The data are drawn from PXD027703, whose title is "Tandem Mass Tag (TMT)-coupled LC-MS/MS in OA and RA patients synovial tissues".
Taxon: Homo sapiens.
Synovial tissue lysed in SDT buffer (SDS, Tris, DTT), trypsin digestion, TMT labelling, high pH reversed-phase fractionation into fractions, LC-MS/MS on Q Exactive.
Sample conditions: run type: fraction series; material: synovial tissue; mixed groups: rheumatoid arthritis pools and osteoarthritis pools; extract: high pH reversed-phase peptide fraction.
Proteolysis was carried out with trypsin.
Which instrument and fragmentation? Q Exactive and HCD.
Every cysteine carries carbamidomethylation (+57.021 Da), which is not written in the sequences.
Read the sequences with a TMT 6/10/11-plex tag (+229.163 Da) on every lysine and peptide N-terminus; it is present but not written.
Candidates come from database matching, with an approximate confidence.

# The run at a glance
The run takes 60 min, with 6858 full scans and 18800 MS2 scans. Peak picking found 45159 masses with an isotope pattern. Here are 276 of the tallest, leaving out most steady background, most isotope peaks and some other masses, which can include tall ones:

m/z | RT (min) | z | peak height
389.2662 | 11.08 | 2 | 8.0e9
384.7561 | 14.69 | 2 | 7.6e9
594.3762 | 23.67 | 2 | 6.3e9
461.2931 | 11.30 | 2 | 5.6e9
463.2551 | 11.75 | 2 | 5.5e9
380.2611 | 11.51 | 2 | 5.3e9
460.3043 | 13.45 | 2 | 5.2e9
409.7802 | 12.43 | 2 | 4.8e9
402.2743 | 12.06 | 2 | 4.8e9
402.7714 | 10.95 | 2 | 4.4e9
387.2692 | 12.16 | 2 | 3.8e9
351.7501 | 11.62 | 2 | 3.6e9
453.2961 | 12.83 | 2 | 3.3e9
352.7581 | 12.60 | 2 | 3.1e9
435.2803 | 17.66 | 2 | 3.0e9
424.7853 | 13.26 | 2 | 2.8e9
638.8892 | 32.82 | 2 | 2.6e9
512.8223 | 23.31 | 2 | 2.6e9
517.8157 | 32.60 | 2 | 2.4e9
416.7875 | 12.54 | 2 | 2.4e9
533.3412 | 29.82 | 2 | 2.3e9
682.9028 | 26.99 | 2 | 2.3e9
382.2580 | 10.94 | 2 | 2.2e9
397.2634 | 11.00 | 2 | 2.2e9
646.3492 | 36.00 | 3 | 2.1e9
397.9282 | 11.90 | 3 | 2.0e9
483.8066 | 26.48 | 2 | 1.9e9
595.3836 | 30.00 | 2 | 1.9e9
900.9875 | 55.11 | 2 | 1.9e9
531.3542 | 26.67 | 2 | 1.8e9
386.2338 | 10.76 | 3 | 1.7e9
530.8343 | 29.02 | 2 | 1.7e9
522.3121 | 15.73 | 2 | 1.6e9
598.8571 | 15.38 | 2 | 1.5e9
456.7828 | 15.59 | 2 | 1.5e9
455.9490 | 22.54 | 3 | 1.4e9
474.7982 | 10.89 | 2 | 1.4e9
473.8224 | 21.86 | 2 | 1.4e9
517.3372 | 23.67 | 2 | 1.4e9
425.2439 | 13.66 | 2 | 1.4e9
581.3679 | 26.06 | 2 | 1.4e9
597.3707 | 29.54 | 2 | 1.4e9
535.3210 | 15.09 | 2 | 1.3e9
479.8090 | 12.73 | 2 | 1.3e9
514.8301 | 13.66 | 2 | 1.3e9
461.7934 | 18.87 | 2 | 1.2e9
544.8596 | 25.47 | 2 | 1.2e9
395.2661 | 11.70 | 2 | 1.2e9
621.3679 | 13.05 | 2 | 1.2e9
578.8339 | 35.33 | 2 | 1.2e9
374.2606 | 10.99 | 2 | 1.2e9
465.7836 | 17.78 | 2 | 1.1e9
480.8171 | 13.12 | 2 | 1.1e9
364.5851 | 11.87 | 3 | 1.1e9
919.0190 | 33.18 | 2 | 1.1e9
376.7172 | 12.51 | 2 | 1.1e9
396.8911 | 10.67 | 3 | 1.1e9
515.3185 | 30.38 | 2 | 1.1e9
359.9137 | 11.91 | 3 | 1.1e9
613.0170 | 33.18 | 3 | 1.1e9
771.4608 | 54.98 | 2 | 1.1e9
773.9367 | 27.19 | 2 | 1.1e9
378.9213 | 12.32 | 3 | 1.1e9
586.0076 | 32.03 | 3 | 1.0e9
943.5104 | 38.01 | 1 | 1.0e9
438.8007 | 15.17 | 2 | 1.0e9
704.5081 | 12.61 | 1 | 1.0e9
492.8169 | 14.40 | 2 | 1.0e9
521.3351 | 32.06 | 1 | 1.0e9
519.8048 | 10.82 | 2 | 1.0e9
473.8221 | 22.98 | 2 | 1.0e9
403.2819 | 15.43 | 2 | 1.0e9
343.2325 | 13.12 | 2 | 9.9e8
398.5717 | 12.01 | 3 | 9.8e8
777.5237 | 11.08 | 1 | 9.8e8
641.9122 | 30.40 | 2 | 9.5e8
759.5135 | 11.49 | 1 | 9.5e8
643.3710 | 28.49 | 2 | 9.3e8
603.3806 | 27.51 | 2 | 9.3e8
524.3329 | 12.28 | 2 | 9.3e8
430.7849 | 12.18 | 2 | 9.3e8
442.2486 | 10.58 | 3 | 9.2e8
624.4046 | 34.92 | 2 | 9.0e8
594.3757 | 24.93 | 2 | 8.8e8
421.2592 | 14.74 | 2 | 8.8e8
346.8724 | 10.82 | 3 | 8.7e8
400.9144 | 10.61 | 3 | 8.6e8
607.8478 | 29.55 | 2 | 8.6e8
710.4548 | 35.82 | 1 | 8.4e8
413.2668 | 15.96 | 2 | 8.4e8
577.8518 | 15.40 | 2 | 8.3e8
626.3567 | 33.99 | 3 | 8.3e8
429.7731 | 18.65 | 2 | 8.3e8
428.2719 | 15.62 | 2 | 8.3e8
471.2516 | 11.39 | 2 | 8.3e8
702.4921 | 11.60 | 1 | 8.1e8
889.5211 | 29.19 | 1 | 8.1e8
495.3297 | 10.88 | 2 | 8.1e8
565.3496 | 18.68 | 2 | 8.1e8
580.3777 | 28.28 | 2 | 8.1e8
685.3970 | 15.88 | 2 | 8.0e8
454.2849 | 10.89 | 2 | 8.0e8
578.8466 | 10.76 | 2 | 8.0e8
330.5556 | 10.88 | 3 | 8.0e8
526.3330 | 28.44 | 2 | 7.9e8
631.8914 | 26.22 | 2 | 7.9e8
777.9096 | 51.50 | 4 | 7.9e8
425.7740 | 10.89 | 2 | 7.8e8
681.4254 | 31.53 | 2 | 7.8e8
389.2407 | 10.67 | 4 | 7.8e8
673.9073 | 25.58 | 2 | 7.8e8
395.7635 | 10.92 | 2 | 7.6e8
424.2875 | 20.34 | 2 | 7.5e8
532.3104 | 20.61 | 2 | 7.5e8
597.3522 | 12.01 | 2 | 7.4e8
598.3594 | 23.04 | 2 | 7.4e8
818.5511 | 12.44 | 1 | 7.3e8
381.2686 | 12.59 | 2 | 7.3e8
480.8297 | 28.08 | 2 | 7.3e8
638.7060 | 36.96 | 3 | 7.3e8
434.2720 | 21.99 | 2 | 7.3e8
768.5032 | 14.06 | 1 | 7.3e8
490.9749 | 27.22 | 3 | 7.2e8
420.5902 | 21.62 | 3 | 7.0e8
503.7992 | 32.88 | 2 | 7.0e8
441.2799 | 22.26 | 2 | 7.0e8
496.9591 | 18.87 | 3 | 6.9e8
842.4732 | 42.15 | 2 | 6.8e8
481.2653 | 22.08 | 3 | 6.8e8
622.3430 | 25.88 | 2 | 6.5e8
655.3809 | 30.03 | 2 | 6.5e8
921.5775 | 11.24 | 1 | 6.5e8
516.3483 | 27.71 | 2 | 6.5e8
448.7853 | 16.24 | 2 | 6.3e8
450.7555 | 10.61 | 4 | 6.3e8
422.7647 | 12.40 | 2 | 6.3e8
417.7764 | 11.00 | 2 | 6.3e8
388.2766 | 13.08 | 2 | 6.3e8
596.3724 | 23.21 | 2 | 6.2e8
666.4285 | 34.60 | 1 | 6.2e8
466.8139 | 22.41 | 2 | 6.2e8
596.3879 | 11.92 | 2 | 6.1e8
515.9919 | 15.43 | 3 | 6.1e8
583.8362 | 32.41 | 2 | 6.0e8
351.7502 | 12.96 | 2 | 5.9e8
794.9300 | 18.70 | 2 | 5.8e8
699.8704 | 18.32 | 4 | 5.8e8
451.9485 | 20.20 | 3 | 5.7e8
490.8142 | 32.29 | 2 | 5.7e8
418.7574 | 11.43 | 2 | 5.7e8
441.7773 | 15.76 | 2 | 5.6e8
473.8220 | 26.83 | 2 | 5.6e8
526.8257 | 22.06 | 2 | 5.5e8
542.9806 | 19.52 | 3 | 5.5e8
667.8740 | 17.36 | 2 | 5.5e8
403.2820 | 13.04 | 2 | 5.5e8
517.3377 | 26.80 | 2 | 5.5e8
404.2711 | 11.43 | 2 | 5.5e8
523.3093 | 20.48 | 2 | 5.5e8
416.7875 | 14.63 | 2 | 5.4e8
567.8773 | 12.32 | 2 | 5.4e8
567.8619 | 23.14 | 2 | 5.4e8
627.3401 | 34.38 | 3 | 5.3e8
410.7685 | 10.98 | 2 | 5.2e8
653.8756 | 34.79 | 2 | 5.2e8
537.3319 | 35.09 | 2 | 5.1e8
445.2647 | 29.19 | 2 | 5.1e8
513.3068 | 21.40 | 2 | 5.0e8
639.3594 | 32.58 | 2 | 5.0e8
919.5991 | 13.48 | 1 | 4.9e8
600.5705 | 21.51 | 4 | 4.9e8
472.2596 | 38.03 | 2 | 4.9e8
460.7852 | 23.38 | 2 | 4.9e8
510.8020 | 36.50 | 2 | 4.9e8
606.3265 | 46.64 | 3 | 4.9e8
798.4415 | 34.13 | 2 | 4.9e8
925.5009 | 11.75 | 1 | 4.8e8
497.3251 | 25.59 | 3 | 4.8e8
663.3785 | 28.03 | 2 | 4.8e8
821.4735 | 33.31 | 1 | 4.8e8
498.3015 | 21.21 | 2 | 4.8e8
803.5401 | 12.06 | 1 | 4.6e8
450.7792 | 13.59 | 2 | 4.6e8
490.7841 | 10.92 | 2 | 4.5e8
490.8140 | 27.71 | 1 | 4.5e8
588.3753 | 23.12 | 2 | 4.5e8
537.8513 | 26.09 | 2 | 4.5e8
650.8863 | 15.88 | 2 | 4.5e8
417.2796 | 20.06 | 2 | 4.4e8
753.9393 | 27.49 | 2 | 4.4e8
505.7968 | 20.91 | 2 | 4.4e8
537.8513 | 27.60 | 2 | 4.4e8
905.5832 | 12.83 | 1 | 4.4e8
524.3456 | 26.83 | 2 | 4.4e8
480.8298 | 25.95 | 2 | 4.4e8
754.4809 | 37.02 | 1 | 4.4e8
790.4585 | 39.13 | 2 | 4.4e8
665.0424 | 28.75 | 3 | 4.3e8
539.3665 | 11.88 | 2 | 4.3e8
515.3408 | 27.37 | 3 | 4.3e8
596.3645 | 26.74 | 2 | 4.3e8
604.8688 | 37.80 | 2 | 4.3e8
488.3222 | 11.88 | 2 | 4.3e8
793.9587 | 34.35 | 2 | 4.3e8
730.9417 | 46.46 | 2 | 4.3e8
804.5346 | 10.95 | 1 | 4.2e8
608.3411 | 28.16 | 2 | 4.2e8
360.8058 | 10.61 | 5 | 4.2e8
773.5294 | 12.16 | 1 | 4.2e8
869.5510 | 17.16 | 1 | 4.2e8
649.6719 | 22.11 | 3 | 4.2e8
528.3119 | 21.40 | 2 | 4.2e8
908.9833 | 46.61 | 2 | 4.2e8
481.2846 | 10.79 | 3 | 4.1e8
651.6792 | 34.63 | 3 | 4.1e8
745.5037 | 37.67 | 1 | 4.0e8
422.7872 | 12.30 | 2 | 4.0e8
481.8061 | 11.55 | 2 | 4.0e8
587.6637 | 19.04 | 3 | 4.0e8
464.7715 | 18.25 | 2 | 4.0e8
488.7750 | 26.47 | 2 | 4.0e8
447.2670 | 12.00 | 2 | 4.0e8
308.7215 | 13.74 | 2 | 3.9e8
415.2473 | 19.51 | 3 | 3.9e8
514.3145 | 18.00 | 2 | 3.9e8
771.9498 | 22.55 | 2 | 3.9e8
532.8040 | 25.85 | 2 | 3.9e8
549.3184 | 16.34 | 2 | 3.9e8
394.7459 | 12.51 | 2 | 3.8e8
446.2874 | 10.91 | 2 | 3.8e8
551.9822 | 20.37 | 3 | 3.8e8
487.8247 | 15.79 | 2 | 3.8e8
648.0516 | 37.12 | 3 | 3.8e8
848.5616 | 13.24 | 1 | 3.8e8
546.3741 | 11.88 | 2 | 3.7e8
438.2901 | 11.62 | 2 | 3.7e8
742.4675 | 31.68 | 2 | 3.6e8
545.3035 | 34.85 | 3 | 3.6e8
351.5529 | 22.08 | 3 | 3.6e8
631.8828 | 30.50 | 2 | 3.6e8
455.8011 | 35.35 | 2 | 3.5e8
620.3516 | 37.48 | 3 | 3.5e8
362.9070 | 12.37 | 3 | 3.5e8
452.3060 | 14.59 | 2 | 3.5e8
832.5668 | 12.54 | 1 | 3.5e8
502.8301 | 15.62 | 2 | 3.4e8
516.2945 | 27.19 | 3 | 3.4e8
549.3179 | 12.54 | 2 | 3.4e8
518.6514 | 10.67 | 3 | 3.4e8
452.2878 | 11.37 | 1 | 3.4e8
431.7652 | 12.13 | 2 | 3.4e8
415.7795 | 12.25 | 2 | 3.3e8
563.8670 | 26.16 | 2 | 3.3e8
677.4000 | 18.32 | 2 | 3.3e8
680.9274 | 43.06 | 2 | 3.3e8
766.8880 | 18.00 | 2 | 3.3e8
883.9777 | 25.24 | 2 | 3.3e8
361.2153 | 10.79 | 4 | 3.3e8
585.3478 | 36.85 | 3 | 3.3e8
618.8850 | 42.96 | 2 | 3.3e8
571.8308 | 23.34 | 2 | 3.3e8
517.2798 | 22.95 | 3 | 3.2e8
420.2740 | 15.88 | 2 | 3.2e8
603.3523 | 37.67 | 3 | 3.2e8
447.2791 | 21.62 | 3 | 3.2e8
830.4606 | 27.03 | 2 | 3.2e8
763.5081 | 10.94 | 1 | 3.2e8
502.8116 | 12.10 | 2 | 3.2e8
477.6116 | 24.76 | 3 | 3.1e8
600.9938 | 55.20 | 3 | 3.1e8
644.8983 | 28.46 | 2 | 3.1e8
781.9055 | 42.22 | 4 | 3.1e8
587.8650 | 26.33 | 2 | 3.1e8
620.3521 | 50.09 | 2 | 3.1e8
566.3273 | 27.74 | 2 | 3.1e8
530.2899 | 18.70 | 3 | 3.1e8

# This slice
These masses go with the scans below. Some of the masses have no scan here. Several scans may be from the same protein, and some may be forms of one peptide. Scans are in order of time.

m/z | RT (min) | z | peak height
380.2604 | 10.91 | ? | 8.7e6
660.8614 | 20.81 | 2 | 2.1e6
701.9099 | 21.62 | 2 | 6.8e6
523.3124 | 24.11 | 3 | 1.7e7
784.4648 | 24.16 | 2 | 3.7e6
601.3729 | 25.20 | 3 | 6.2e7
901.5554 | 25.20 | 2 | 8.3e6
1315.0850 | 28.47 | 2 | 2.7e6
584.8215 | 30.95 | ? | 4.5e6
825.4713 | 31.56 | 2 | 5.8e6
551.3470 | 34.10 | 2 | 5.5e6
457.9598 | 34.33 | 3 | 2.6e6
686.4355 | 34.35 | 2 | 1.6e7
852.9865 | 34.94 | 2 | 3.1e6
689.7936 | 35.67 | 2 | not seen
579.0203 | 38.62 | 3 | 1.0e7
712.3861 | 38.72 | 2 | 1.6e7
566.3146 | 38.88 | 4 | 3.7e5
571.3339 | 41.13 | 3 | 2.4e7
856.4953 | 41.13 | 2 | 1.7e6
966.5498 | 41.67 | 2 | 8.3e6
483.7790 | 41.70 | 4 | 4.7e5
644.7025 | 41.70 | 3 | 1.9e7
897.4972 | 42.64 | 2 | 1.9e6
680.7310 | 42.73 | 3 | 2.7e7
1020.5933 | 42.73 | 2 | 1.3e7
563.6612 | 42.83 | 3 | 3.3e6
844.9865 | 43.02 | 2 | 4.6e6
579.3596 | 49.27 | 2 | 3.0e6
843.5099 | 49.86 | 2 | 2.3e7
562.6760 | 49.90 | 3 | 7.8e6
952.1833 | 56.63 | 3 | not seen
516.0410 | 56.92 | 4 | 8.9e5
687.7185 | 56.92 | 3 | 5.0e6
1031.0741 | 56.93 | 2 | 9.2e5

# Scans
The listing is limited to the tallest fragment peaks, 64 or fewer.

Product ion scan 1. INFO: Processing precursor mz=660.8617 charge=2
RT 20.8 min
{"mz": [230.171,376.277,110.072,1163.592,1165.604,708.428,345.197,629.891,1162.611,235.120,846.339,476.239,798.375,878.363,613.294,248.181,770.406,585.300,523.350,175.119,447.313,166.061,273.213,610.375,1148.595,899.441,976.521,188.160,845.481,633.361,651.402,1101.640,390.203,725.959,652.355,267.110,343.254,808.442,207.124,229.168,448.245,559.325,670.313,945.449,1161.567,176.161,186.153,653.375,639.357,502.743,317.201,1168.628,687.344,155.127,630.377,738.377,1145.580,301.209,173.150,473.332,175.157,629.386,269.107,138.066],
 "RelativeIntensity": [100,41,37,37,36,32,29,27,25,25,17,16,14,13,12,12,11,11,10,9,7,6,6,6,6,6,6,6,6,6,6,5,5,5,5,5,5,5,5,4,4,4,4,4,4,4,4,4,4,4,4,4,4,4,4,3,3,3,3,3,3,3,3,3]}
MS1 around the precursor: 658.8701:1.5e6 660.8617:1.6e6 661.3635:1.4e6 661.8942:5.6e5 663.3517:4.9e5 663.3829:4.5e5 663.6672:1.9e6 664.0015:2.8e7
Peptide: DMHGQFK
Est. probability: 99%
Protein: Protein transport protein Sec23A (SEC23A, Q15436)
Interpreted peaks: immonium H = 110.07, cleaved tag = 230.17, a1 = 317.20, b1 = 345.20, y1 = 376.28, a2 = 448.25, b2 = 476.24, y2 = 523.35, a3 = 585.30, b3 = 613.29, y3 = 651.40, precursor-NH3^2+ = 652.36, b4 = 670.31, y4 = 708.43, b5 = 798.38, y5 = 845.48, b6 = 945.45, y6 = 976.52

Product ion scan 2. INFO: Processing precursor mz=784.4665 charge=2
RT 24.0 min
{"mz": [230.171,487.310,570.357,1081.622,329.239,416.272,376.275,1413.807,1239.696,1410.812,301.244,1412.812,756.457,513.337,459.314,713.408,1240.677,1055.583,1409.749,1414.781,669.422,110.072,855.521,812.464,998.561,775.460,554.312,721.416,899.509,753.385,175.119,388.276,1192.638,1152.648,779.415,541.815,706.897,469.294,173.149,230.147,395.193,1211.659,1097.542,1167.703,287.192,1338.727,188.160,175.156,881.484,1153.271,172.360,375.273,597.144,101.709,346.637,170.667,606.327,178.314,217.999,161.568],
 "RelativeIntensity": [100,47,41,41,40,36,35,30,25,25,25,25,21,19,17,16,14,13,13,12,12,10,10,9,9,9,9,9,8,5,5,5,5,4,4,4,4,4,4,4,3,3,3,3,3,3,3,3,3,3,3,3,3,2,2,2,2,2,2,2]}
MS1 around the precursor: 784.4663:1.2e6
Peptide: VSAPEVSVGHK
Est. probability: 99%
Protein: Neuroblast differentiation-associated protein AHNAK (AHNAK, Q09666)
Interpreted peaks: immonium H = 110.07, cleaved tag = 230.17, a1 = 301.24, b1 = 329.24, y1 = 376.28, a2 = 388.28, b2 = 416.27, a3 = 459.31, b3-H2O = 469.29, b3 = 487.31, y2 = 513.34, y3 = 570.36, y4 = 669.42, b5 = 713.41, y5 = 756.46, precursor-H2O^2+ = 775.46, b6 = 812.46, y6 = 855.52, b7-H2O = 881.48, b7 = 899.51, b8 = 998.56, b9 = 1055.58, y8 = 1081.62, y9 = 1152.65, b10 = 1192.64, y10 = 1239.70

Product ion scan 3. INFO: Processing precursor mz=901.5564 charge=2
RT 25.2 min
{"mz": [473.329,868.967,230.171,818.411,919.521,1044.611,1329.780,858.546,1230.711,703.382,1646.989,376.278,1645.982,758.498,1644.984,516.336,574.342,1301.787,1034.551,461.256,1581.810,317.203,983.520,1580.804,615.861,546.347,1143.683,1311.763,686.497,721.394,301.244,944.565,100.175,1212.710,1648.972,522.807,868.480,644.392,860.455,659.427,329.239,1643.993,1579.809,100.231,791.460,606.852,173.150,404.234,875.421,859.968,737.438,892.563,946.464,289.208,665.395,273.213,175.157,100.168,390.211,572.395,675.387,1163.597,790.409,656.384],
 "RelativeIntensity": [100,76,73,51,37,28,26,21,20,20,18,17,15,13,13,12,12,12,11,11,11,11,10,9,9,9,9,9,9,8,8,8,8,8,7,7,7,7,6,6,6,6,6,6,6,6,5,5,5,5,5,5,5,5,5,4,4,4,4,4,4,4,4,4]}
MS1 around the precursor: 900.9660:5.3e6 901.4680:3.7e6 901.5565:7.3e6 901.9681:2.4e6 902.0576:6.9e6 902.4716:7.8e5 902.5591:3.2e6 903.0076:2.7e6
Peptide: VKGDADVSVPK
Est. probability: 99%
Protein: Neuroblast differentiation-associated protein AHNAK (AHNAK, Q09666)
Interpreted peaks: cleaved tag = 230.17, a1 = 301.24, b1 = 329.24, y1 = 376.28, y2 = 473.33, b6^2+ = 522.81, y3 = 572.40, b8-H2O^2+ = 606.85, b8^2+ = 615.86, b9-H2O^2+ = 656.38, y4 = 659.43, b9^2+ = 665.40, b2 = 686.50, y10^2+ = 737.44, y5 = 758.50, b4 = 858.55, y7 = 944.57, b6 = 1044.61, b7 = 1143.68, b8-H2O = 1212.71, b8 = 1230.71, a9 = 1301.79, b9-H2O = 1311.76, b9 = 1329.78
Looks chimeric with: SSGIENGAFQGM[+15.9949]K (2+), giving b2 = 404.23, b3 = 461.26, b4 = 574.34, b5 = 703.38, y7 = 983.52

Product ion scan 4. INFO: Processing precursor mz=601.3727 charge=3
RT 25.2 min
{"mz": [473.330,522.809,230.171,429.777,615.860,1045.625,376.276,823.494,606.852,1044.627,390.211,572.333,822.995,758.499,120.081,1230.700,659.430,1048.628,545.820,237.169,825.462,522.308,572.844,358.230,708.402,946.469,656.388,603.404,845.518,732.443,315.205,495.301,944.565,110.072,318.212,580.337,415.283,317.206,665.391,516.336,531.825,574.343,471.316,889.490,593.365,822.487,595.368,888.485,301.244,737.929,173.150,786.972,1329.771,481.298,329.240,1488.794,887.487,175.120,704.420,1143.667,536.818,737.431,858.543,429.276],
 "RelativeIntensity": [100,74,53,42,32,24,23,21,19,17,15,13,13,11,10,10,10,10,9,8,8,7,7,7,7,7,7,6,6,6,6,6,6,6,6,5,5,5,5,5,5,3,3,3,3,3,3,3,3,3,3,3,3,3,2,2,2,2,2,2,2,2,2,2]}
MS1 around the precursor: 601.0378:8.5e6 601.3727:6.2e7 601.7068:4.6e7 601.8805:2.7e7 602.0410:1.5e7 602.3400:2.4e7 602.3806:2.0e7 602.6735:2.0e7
The same neutral mass as scan 3, in a different charge state and at about the same time. Shared peaks include that scan's b9, b9^2+, y1, y2, y4, y5, y7 and y10^2+.
Peptide: VKGDADVSVPK
Est. probability: 99%
Protein: Neuroblast differentiation-associated protein AHNAK (AHNAK, Q09666)
Interpreted peaks: cleaved tag = 230.17, y2^2+ = 237.17, a1 = 301.24, b1 = 329.24, y1 = 376.28, b4^2+ = 429.78, y2 = 473.33, b6^2+ = 522.81, b7^2+ = 572.33, precursor-H2O^3+ = 595.37, b8-H2O^2+ = 606.85, b8^2+ = 615.86, b9-H2O^2+ = 656.39, y4 = 659.43, b9^2+ = 665.39, y10^2+ = 737.43, y10^2+ isotope = 737.93, y5 = 758.50, b4 = 858.54, y7 = 944.57, b6 = 1044.63, b7 = 1143.67, b8 = 1230.70, b9 = 1329.77

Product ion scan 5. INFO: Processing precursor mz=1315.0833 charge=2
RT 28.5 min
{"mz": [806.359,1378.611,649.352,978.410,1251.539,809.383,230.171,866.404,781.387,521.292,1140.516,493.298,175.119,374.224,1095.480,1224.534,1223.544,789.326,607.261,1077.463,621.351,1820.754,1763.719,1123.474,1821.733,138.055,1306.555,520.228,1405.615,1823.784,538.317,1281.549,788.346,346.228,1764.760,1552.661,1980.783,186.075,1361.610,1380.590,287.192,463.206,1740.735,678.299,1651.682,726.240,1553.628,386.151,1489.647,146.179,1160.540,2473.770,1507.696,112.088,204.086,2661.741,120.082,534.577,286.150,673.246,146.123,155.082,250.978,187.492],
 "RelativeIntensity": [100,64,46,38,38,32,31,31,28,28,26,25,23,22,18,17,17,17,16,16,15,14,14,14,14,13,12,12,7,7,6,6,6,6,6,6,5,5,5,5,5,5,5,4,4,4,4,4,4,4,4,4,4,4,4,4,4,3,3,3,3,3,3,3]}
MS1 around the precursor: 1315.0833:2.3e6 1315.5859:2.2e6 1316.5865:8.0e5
Peptide: GSFQCGPCQPGFVGDQASGCQR
Est. probability: 99%
Protein: Cartilage oligomeric matrix protein (COMP, P49747)
Interpreted peaks: immonium R-NH3 = 112.09, immonium F = 120.08, GP internal = 155.08, y1 = 175.12, cleaved tag = 230.17, y2-NH3 = 286.15, b1 = 287.19, a2 = 346.23, b2 = 374.22, PCQ internal = 386.15, y3 = 463.21, a3 = 493.30, y4 = 520.23, b3 = 521.29, y5 = 607.26, a4 = 621.35, b4 = 649.35, y6 = 678.30, a5 = 781.39, y7-H2O = 788.35, y7-NH3 = 789.33, y7 = 806.36, b5 = 809.38, b6 = 866.40, y9 = 978.41, y10 = 1077.46, b8 = 1123.47, a9 = 1223.54, y11 = 1224.53, b9 = 1251.54, y12 = 1281.55, precursor-NH3^2+ = 1306.56, y13-NH3 = 1361.61, y13 = 1378.61, b11 = 1405.62, y14-NH3 = 1489.65, b12 = 1552.66, y17 = 1820.75, b15 = 1823.78, y18 = 1980.78

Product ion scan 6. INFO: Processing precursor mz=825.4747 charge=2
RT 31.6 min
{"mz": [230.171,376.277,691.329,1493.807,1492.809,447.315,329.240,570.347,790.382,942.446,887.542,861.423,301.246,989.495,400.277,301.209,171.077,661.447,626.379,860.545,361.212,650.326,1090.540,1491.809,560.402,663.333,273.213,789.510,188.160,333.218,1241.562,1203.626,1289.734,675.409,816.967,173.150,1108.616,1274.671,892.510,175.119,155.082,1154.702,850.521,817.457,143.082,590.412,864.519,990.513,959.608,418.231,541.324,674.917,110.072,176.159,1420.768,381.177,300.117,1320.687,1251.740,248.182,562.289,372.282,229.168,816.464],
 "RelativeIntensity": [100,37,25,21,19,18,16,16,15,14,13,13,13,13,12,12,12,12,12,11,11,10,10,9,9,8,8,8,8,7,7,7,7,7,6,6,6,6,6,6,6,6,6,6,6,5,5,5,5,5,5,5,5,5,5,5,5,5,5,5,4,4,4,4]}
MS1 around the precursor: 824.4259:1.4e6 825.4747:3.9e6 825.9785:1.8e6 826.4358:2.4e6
Peptide: MGGSEVAQTLAK
Est. probability: 99%
Protein: Aminopeptidase B (RNPEP, Q9H4A4)
Interpreted peaks: cleaved tag = 230.17, a1 = 333.22, b1 = 361.21, y1 = 376.28, b2 = 418.23, y2 = 447.32, y3 = 560.40, b4 = 562.29, y4 = 661.45, a5 = 663.33, b5 = 691.33, y5 = 789.51, precursor-H2O^2+ = 816.46, precursor-NH3^2+ = 816.97, y6 = 860.55, b7 = 861.42, y7 = 959.61, b8 = 989.50, b9 = 1090.54, b10 = 1203.63, b11 = 1274.67, y11 = 1289.73

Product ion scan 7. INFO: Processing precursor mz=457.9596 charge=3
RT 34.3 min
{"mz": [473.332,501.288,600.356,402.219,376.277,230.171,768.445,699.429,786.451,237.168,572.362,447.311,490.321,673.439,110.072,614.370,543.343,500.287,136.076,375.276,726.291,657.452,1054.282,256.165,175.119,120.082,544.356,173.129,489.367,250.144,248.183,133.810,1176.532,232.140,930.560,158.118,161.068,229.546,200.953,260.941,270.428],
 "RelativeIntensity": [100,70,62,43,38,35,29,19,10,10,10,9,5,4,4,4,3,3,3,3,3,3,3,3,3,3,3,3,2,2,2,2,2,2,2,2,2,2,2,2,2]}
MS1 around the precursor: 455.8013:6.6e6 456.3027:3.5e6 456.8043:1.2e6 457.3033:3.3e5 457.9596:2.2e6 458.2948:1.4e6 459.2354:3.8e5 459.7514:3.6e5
Peptide: GDVVVSLPK
Est. probability: 99%
Protein: Neuroblast differentiation-associated protein AHNAK (AHNAK, Q09666)
Interpreted peaks: cleaved tag = 230.17, y2^2+ = 237.17, y1 = 376.28, b2 = 402.22, y2 = 473.33, b3 = 501.29, y8^2+ = 543.34, a4 = 572.36, b4 = 600.36, y4 = 673.44, b5 = 699.43, b6-H2O = 768.45, b6 = 786.45

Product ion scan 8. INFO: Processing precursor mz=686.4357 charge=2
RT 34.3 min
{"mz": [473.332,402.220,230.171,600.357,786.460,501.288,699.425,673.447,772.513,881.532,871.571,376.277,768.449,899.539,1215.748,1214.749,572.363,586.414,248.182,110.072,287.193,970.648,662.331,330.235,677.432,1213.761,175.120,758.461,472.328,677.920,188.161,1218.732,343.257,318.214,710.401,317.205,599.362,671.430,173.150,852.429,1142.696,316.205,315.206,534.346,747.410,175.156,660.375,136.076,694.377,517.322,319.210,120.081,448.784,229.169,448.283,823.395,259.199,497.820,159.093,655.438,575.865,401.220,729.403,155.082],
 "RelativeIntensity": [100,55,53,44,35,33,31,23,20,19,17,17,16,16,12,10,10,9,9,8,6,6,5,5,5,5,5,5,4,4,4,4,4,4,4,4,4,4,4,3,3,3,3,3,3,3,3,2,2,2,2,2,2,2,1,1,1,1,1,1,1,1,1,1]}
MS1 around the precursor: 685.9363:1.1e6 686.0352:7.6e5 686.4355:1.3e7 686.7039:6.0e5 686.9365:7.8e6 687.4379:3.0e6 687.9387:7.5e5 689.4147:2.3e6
Same neutral mass as scan 7, at another charge and at about the same time. Shared peaks include that scan's b2, b3, b4, b5, b6, y1, y2 and y4.
Peptide: GDVVVSLPK
Est. probability: 99%
Protein: Neuroblast differentiation-associated protein AHNAK (AHNAK, Q09666)
Interpreted peaks: cleaved tag = 230.17, a1 = 259.20, b1 = 287.19, y1 = 376.28, b2 = 402.22, y2 = 473.33, b3 = 501.29, a4 = 572.36, y3 = 586.41, b4 = 600.36, y4-H2O = 655.44, a5 = 671.43, y4 = 673.45, precursor-H2O^2+ = 677.43, precursor-NH3^2+ = 677.92, b5 = 699.43, a6 = 758.46, b6-H2O = 768.45, y5 = 772.51, b6 = 786.46, b7-H2O = 881.53, b7 = 899.54, y7 = 970.65

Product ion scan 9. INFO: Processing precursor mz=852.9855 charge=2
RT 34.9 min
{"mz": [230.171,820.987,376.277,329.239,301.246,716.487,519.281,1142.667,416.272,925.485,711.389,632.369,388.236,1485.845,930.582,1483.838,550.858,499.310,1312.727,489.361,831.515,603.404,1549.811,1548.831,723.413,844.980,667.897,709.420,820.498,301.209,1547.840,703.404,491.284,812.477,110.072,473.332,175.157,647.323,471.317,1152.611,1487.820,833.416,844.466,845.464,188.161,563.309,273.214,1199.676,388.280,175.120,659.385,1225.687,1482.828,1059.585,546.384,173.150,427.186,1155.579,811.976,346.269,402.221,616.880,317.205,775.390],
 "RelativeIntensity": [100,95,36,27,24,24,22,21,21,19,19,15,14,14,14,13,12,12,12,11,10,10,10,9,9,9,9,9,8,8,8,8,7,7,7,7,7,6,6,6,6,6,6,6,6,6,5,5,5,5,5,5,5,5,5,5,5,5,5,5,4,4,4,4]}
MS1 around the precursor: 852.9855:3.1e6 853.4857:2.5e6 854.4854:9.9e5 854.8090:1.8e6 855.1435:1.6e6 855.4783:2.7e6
Peptide: VSM[+15.9949]PDVDLNLK
Est. probability: 99%
Protein: Neuroblast differentiation-associated protein AHNAK (AHNAK, Q09666)
Interpreted peaks: cleaved tag = 230.17, a1 = 301.25, b1 = 329.24, y1 = 376.28, a2 = 388.28, b2 = 416.27, PDVD internal = 427.19, y2 = 489.36, b3-CH4SO = 499.31, b3 = 563.31, y3 = 603.40, b5-CH4SO = 711.39, y4 = 716.49, b5 = 775.39, precursor-CH4SO^2+ = 820.99, y5 = 831.52, precursor-NH3^2+ = 844.47, b7-CH4SO = 925.49, y6 = 930.58, y8 = 1142.67, b9-CH4SO = 1152.61, y10-CH4SO = 1312.73

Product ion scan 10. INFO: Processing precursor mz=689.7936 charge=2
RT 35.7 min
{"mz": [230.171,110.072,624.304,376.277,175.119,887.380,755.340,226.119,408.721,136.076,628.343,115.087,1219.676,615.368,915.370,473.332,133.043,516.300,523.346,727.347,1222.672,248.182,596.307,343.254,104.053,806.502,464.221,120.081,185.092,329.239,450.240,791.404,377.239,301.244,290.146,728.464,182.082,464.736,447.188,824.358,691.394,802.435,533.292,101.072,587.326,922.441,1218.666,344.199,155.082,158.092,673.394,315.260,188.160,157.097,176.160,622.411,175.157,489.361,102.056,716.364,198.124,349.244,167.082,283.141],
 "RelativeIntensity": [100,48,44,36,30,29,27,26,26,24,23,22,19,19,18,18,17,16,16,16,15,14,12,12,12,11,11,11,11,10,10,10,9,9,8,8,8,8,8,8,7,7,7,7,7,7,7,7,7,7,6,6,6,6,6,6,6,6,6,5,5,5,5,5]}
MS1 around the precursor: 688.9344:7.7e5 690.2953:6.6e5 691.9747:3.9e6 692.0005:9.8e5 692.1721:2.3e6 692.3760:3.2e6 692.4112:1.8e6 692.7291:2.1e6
Peptide: unknown

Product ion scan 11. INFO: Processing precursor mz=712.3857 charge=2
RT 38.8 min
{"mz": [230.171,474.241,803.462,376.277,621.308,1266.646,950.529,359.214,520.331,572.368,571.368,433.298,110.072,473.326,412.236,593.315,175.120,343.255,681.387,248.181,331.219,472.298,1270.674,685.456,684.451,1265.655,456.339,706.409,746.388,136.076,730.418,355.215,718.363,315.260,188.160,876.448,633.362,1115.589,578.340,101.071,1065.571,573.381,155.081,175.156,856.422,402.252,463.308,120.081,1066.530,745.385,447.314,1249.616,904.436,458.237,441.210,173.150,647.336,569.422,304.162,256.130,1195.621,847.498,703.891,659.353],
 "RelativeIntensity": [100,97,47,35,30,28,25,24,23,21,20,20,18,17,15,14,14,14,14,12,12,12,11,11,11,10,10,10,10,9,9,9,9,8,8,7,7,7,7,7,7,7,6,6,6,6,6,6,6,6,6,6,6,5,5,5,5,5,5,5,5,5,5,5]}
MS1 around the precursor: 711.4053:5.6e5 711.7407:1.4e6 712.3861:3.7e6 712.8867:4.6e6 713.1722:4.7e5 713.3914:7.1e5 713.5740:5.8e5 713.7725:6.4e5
Peptide: EDFPWSGK
Est. probability: 99%
Protein: ATP-dependent DNA helicase Q1 (RECQL, P46063)
Interpreted peaks: immonium F = 120.08, cleaved tag = 230.17, a1 = 331.22, b1 = 359.21, y1 = 376.28, y2 = 433.30, b2 = 474.24, y3 = 520.33, a3 = 593.32, b3 = 621.31, y4 = 706.41, b4 = 718.36, y5 = 803.46, a5 = 876.45, b5 = 904.44, y6 = 950.53

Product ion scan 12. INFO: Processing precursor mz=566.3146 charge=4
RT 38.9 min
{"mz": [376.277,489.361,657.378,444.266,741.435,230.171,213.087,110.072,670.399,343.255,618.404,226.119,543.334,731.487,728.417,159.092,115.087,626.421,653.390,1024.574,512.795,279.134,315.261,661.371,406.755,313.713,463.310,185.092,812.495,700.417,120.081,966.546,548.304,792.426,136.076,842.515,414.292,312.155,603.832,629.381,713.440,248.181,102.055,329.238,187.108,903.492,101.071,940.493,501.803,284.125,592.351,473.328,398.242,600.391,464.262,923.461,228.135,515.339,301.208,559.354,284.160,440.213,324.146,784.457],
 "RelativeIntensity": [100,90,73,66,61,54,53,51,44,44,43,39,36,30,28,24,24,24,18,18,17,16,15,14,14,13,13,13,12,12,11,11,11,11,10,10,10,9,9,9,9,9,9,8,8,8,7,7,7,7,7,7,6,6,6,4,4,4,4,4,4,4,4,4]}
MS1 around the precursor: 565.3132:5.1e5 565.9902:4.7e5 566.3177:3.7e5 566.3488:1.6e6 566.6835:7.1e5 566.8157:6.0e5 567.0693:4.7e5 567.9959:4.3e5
Peptide: VDVNAPDVQAPDWHLK
Est. probability: 99%
Protein: Neuroblast differentiation-associated protein AHNAK (AHNAK, Q09666)
Interpreted peaks: immonium Q = 101.07, immonium H = 110.07, immonium W = 159.09, PD-CO internal = 185.09, PD internal = 213.09, VQ internal = 228.14, cleaved tag = 230.17, APD internal = 284.13, PDV internal = 312.16, y3^2+ = 313.71, WH internal = 324.15, b1 = 329.24, y1 = 376.28, y4-NH3^2+ = 398.24, y4^2+ = 406.76, PDVQ internal = 440.21, b2 = 444.27, y5^2+ = 464.26, y2 = 489.36, y6^2+ = 512.80, a3 = 515.34, b3 = 543.33, y7^2+ = 548.30, y8-NH3^2+ = 603.83, y3 = 626.42, a4 = 629.38, b4 = 657.38, a5 = 700.42, b5 = 728.42, y4 = 812.50, b7-NH3 = 923.46, b7 = 940.49, y6 = 1024.57

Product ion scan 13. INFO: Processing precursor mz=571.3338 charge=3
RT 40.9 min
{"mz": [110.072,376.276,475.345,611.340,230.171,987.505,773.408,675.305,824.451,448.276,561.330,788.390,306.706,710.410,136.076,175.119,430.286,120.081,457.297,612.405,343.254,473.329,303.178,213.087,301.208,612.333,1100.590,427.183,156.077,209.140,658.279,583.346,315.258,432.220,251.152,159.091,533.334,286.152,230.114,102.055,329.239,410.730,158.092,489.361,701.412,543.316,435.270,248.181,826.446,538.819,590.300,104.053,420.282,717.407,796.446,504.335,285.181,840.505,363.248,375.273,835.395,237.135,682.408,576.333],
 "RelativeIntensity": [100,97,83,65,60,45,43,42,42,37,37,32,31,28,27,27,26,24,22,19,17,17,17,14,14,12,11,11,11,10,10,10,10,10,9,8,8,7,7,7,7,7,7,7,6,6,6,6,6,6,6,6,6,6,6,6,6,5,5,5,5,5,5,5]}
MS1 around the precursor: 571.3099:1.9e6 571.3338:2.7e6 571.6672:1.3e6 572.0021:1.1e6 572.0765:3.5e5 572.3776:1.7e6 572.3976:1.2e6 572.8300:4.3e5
Peptide: ISMPDVDLHVK
Est. probability: 99%
Protein: Neuroblast differentiation-associated protein AHNAK (AHNAK, Q09666)
Interpreted peaks: immonium M = 104.05, immonium H = 110.07, HV-CO internal = 209.14, PD internal = 213.09, cleaved tag = 230.17, HV internal = 237.14, LH internal = 251.15, y3^2+ = 306.71, a1 = 315.26, b1 = 343.25, y4^2+ = 363.25, y1 = 376.28, PDVD internal = 427.18, b2 = 430.29, y2 = 475.35, a3 = 533.33, b3-H2O = 543.32, b3 = 561.33, y8^2+ = 576.33, y3 = 612.41, b5 = 773.41, b7 = 987.51, b8 = 1100.59

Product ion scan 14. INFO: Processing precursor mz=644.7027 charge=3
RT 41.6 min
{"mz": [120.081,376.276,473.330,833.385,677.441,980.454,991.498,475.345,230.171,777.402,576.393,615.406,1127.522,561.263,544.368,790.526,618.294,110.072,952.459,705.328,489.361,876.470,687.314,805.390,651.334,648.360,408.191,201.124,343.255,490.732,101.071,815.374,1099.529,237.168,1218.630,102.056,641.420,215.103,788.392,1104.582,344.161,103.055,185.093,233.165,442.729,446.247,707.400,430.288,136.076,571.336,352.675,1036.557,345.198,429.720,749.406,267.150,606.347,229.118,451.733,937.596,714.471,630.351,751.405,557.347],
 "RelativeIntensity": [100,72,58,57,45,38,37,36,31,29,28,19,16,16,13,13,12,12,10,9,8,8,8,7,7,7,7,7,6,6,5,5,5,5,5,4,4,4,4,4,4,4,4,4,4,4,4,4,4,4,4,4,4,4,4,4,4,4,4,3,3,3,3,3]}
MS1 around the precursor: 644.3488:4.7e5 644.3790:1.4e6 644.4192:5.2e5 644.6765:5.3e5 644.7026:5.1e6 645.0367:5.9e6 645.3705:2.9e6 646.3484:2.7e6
Peptide: ISMSEVDLNVAAPK
Est. probability: 99%
Protein: Neuroblast differentiation-associated protein AHNAK (AHNAK, Q09666)
Interpreted peaks: immonium E = 102.06, cleaved tag = 230.17, y2^2+ = 237.17, b1 = 343.26, y1 = 376.28, b2 = 430.29, y2 = 473.33, y3 = 544.37, y4 = 615.41, b4-H2O = 630.35, b4 = 648.36, y5 = 714.47, a5 = 749.41, b5 = 777.40, b6 = 876.47, b7 = 991.50, b8 = 1104.58, b9 = 1218.63

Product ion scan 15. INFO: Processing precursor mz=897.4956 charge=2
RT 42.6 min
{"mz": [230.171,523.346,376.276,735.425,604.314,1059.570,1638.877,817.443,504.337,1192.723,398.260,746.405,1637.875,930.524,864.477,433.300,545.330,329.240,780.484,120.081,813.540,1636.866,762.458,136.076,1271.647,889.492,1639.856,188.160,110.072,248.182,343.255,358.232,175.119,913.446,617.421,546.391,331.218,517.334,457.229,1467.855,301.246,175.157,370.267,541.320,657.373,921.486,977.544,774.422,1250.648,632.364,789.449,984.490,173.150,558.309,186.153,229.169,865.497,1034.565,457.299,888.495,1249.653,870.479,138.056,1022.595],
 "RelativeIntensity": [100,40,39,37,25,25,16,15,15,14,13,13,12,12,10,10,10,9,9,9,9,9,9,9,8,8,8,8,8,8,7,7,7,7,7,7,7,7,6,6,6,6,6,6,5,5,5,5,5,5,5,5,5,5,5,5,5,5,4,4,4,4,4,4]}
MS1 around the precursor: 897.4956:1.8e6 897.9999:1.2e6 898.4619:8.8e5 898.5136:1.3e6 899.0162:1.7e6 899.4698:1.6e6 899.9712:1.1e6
Peptide: PAFSNALEPDFK
Est. probability: 99%
Protein: Dystroglycan 1 (DAG1, Q14118)
Interpreted peaks: immonium F = 120.08, cleaved tag = 230.17, a2 = 370.27, y1 = 376.28, b2 = 398.26, a3 = 517.33, y2 = 523.35, b3 = 545.33, b4 = 632.36, y4 = 735.43, b5 = 746.41, a6 = 789.45, b6 = 817.44, y5 = 864.48, precursor-H2O^2+ = 888.50, b7 = 930.52, y6 = 977.54, b8 = 1059.57, y9 = 1249.65, y9 isotope = 1250.65, b10 = 1271.65

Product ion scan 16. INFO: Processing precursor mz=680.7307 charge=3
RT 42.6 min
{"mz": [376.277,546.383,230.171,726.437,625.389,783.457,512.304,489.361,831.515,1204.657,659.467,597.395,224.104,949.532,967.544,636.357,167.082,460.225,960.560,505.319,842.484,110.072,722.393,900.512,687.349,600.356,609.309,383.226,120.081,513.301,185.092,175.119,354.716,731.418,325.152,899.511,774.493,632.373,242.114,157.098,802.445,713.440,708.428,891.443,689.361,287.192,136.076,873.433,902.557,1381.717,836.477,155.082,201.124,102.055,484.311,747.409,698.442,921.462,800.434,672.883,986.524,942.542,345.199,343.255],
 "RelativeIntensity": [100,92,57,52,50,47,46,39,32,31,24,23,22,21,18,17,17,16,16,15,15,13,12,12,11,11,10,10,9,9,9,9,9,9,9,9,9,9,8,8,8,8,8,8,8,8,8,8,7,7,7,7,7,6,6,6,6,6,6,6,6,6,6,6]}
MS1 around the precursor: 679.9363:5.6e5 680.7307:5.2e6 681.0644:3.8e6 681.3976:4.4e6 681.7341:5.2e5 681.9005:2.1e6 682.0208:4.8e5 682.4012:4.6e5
Peptide: GPQITGPSLEGDLGLK
Est. probability: 99%
Protein: Neuroblast differentiation-associated protein AHNAK (AHNAK, Q09666)
Interpreted peaks: immonium E = 102.06, GP internal = 155.08, PS-CO internal = 157.10, PS-H2O internal = 167.08, PS internal = 185.09, SL internal = 201.12, GPS-H2O internal = 224.10, cleaved tag = 230.17, GPS internal = 242.11, b1 = 287.19, y1 = 376.28, a3 = 484.31, y2 = 489.36, b3 = 512.30, y3 = 546.38, a4 = 597.40, b4 = 625.39, y4 = 659.47, a5 = 698.44, b5-H2O = 708.43, b5 = 726.44, y5 = 774.49, b6 = 783.46, y6 = 831.52, y7-H2O = 942.54, b8-H2O = 949.53, y7 = 960.56, b8 = 967.54, b12 = 1381.72

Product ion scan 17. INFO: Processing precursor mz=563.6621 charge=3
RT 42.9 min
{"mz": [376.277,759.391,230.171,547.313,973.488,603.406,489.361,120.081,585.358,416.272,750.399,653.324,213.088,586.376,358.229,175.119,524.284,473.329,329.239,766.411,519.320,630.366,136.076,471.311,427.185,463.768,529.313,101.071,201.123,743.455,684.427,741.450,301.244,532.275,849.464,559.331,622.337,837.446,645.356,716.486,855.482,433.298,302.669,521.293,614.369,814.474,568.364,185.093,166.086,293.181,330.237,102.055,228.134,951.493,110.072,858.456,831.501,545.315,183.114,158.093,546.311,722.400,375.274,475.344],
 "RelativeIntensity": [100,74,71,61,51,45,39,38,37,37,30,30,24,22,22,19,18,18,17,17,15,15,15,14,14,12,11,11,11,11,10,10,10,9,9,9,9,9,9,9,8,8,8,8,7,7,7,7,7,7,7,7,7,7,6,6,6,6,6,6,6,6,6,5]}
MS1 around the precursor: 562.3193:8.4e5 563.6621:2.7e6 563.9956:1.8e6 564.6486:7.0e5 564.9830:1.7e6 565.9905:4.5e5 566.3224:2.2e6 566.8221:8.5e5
Against scan 9, this peptide measures about 15.99 Da lighter. Shared peaks include that scan's b1, b2, y1, y2, y3 and y4. Moved by the same mass: that scan's b3 to 547.31, b5 to 759.39.
Peptide: VSMPDVDLNLK
Est. probability: 99%
Protein: Neuroblast differentiation-associated protein AHNAK (AHNAK, Q09666)
Interpreted peaks: PD-CO internal = 185.09, PD internal = 213.09, LN internal = 228.13, cleaved tag = 230.17, a1 = 301.24, b1 = 329.24, y1 = 376.28, b2 = 416.27, PDVD internal = 427.19, y2 = 489.36, a3 = 519.32, b3 = 547.31, y3-NH3 = 586.38, y3 = 603.41, y4 = 716.49, b5 = 759.39, b6 = 858.46, b7 = 973.49

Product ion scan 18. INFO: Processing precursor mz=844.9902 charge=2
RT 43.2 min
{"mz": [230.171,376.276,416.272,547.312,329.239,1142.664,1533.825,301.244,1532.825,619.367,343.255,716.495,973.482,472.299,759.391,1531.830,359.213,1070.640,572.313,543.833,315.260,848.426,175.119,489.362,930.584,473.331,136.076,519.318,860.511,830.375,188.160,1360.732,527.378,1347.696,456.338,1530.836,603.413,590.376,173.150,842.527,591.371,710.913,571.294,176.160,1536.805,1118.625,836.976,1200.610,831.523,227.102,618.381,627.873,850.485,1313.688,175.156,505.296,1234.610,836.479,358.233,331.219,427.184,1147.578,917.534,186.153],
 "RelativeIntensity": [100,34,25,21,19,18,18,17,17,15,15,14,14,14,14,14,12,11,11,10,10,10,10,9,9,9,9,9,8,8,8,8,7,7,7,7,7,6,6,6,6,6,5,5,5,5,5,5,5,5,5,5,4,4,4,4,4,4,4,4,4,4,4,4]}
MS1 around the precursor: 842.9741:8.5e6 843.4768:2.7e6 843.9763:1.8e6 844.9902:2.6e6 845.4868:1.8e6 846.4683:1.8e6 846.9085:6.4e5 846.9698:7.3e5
The same neutral mass as scan 17, in a different charge state and at about the same time. Shared peaks include scan 17's b2, b3, b5, b7, y1, y2, y3 and y4.
Peptide: VSMPDVDLNLK
Est. probability: 99%
Protein: Neuroblast differentiation-associated protein AHNAK (AHNAK, Q09666)
Interpreted peaks: cleaved tag = 230.17, a1 = 301.24, b1 = 329.24, y1 = 376.28, b2 = 416.27, PDVD internal = 427.18, y2 = 489.36, a3 = 519.32, b3 = 547.31, y3 = 603.41, y4 = 716.50, b5 = 759.39, y5 = 831.52, precursor-NH3^2+ = 836.48, precursor-NH3^2+ isotope = 836.98, y6 = 930.58, b7 = 973.48, y8 = 1142.66, b9 = 1200.61, b10 = 1313.69, y10 = 1360.73

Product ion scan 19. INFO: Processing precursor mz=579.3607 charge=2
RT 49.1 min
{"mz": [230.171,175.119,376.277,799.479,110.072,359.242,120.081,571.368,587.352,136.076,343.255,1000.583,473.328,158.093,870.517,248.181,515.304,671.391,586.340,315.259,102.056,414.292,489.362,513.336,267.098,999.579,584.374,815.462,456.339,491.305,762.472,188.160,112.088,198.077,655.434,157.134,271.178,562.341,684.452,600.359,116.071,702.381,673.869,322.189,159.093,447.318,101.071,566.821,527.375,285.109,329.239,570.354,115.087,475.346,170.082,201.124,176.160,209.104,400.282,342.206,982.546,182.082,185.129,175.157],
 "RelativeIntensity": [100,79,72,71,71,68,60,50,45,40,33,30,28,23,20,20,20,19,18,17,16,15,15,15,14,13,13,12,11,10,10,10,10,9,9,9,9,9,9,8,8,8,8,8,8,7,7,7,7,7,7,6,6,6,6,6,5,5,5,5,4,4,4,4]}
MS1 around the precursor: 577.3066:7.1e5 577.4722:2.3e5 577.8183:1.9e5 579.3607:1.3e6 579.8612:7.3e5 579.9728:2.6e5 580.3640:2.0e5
Peptide: LLDLDALR
Est. probability: 99%
Protein: CAP-Gly domain-containing linker protein 1 (CLIP1, P30622)
Interpreted peaks: immonium R-NH3 = 112.09, y1-NH3 = 158.09, y1 = 175.12, cleaved tag = 230.17, y2-NH3 = 271.18, a1 = 315.26, b1 = 343.26, y3 = 359.24, b2 = 456.34, precursor-H2O^2+ = 570.35, b3 = 571.37, y5 = 587.35, b4 = 684.45, y6 = 702.38, b5 = 799.48, y7 = 815.46, b6 = 870.52

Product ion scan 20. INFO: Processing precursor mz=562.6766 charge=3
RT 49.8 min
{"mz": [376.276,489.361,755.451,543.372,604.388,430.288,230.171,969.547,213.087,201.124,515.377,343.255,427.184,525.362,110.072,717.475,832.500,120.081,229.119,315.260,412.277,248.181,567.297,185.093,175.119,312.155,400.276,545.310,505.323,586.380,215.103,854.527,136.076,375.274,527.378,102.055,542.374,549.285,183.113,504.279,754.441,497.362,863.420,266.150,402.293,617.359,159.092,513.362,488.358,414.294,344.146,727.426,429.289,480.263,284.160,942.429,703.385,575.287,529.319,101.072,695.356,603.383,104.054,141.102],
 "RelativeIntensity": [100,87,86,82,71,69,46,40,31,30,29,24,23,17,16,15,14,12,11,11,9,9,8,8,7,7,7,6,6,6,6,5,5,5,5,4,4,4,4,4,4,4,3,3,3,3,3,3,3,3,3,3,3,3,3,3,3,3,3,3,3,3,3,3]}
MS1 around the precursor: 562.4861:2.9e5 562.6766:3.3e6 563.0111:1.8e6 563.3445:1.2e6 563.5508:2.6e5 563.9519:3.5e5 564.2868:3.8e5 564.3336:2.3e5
Peptide: ISIPDVDLDLK
Est. probability: 99%
Protein: Neuroblast differentiation-associated protein AHNAK (AHNAK, Q09666)
Interpreted peaks: SI-H2O internal = 183.11, PD-CO internal = 185.09, SI internal = 201.12, PD internal = 213.09, DV internal = 215.10, DL internal = 229.12, cleaved tag = 230.17, PDV internal = 312.16, a1 = 315.26, b1 = 343.26, DLD internal = 344.15, y1 = 376.28, a2 = 402.29, b2-H2O = 412.28, PDVD internal = 427.18, b2 = 430.29, y2 = 489.36, a3 = 515.38, b3-H2O = 525.36, b3 = 543.37, y3-H2O = 586.38, y3 = 604.39, y4 = 717.48, b5 = 755.45, y5 = 832.50, b6 = 854.53, b7 = 969.55

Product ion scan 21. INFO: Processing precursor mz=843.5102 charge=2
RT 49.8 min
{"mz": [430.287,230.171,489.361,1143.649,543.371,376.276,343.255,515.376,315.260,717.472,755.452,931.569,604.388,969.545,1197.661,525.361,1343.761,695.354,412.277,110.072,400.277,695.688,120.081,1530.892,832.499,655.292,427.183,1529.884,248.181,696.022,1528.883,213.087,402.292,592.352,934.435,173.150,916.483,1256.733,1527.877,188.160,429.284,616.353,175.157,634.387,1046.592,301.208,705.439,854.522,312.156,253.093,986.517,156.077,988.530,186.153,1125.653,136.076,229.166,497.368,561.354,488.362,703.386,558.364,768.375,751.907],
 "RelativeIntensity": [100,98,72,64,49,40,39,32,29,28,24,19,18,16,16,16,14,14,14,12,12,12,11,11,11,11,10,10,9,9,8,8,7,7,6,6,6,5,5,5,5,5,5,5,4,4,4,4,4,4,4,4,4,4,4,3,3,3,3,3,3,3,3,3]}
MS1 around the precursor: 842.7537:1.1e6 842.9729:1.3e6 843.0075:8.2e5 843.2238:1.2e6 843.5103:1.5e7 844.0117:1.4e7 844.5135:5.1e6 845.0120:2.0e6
Same neutral mass as scan 20, in a different charge state and at about the same time. The peaks in common include scan 20's b5, b6, b7, y1, y2, y3, y4 and y5.
Peptide: ISIPDVDLDLK
Est. probability: 99%
Protein: Neuroblast differentiation-associated protein AHNAK (AHNAK, Q09666)
Interpreted peaks: PD internal = 213.09, cleaved tag = 230.17, PDV internal = 312.16, a1 = 315.26, b1 = 343.26, y1 = 376.28, a2 = 402.29, b2-H2O = 412.28, PDVD internal = 427.18, b2 = 430.29, y2 = 489.36, a3 = 515.38, b3-H2O = 525.36, b3 = 543.37, y3 = 604.39, PDVDLD internal = 655.29, y4 = 717.47, b5 = 755.45, y5 = 832.50, b6 = 854.52, y6 = 931.57, b7 = 969.55, y7 = 1046.59, y8 = 1143.65, b9 = 1197.66, y9 = 1256.73, y10 = 1343.76

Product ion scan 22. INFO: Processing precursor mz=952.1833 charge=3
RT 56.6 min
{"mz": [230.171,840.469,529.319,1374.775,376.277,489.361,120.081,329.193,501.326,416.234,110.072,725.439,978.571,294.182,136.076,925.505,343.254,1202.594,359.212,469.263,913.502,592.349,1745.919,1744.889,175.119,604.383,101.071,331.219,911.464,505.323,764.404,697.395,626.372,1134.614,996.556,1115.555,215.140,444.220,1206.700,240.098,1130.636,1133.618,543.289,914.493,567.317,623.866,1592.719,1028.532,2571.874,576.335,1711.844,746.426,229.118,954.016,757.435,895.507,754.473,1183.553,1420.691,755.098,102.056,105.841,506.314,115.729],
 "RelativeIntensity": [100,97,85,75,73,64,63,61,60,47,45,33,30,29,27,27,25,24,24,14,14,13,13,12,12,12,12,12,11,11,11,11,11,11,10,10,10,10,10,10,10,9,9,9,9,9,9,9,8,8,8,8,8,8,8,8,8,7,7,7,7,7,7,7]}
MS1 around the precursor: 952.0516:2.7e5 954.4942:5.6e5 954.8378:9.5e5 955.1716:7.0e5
Peptide: IPADVDPLTITSSLSSDGVLTVN[+0.9840]GPR
Est. probability: 99%
Protein: Alpha-crystallin B chain (CRYAB, P02511)
Interpreted peaks: y1 = 175.12, cleaved tag = 230.17, y3 = 329.19, b1 = 343.25, y4 = 444.22, y5 = 543.29, b4 = 626.37, b5 = 725.44, b6 = 840.47, y9-H2O = 895.51, y9 = 913.50, y10 = 1028.53, y12 = 1202.59

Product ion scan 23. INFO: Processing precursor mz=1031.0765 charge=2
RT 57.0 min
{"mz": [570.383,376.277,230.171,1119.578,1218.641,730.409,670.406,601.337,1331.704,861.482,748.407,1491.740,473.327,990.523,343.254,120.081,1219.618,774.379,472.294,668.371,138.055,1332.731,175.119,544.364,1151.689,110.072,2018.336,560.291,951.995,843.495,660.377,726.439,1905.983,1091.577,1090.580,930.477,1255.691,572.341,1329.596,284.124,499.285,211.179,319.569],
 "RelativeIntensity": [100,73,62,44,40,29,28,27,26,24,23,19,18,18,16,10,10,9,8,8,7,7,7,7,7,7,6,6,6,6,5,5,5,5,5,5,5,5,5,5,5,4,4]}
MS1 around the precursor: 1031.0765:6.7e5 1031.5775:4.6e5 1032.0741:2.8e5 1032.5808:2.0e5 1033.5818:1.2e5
Peptide: IEEFLEEVLCPPK
Est. probability: 99%
Protein: Chloride intracellular channel protein 4 (CLIC4, Q9Y696)
Interpreted peaks: immonium F = 120.08, cleaved tag = 230.17, b1 = 343.25, y1 = 376.28, b2 = 472.29, y2 = 473.33, y3 = 570.38, b3 = 601.34, y4 = 730.41, b4 = 748.41, y5 = 843.50, b5 = 861.48, b6 = 990.52, a7 = 1091.58, b7 = 1119.58, b8 = 1218.64, b9 = 1331.70, b10 = 1491.74

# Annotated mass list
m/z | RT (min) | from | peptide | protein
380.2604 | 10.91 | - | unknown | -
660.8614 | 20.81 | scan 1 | DMHGQFK | SEC23A
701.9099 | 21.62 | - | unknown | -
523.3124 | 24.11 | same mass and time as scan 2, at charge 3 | VSAPEVSVGHK | AHNAK
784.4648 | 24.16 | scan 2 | VSAPEVSVGHK | AHNAK
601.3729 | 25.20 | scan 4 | VKGDADVSVPK | AHNAK
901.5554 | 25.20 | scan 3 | VKGDADVSVPK | AHNAK
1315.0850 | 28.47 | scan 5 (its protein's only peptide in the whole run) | GSFQCGPCQPGFVGDQASGCQR | COMP (rests on one peptide)
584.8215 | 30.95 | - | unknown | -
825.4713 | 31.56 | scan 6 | MGGSEVAQTLAK | RNPEP
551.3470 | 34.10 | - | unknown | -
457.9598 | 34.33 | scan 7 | GDVVVSLPK | AHNAK
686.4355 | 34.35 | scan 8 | GDVVVSLPK | AHNAK
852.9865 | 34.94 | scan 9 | VSM[+15.9949]PDVDLNLK | AHNAK
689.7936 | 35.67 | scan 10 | unknown | -
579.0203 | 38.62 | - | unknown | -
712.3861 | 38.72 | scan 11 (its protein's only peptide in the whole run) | EDFPWSGK | RECQL (rests on one peptide)
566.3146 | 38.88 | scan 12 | VDVNAPDVQAPDWHLK | AHNAK
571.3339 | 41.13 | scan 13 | ISMPDVDLHVK | AHNAK
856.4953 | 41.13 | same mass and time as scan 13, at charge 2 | ISMPDVDLHVK | AHNAK
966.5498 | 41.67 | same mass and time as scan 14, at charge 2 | ISMSEVDLNVAAPK | AHNAK
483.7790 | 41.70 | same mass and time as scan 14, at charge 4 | ISMSEVDLNVAAPK | AHNAK
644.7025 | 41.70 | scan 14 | ISMSEVDLNVAAPK | AHNAK
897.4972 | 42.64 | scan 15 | PAFSNALEPDFK | DAG1
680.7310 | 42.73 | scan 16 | GPQITGPSLEGDLGLK | AHNAK
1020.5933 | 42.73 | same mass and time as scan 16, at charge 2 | GPQITGPSLEGDLGLK | AHNAK
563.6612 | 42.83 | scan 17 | VSMPDVDLNLK | AHNAK
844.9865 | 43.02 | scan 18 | VSMPDVDLNLK | AHNAK
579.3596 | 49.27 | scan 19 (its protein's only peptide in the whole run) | LLDLDALR | CLIP1 (rests on one peptide)
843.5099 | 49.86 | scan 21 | ISIPDVDLDLK | AHNAK
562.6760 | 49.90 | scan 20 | ISIPDVDLDLK | AHNAK
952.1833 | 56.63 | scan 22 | IPADVDPLTITSSLSSDGVLTVN[+0.9840]GPR | CRYAB
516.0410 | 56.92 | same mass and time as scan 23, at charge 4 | IEEFLEEVLCPPK | CLIC4
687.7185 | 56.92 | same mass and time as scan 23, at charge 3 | IEEFLEEVLCPPK | CLIC4
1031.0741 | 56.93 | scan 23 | IEEFLEEVLCPPK | CLIC4

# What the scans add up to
- Scans 2, 3, 4, 7, 8, 9, 12, 13, 14, 16, 17, 18, 20 and 21: 9 peptides of Neuroblast differentiation-associated protein AHNAK (AHNAK, Q09666). These scans cover residues 331-341, 372-387, 569-582, 697-707, 1781-1791, 1869-1879, 2494-2509, 3687-3695 and 4849-4859 of its 5890 residues.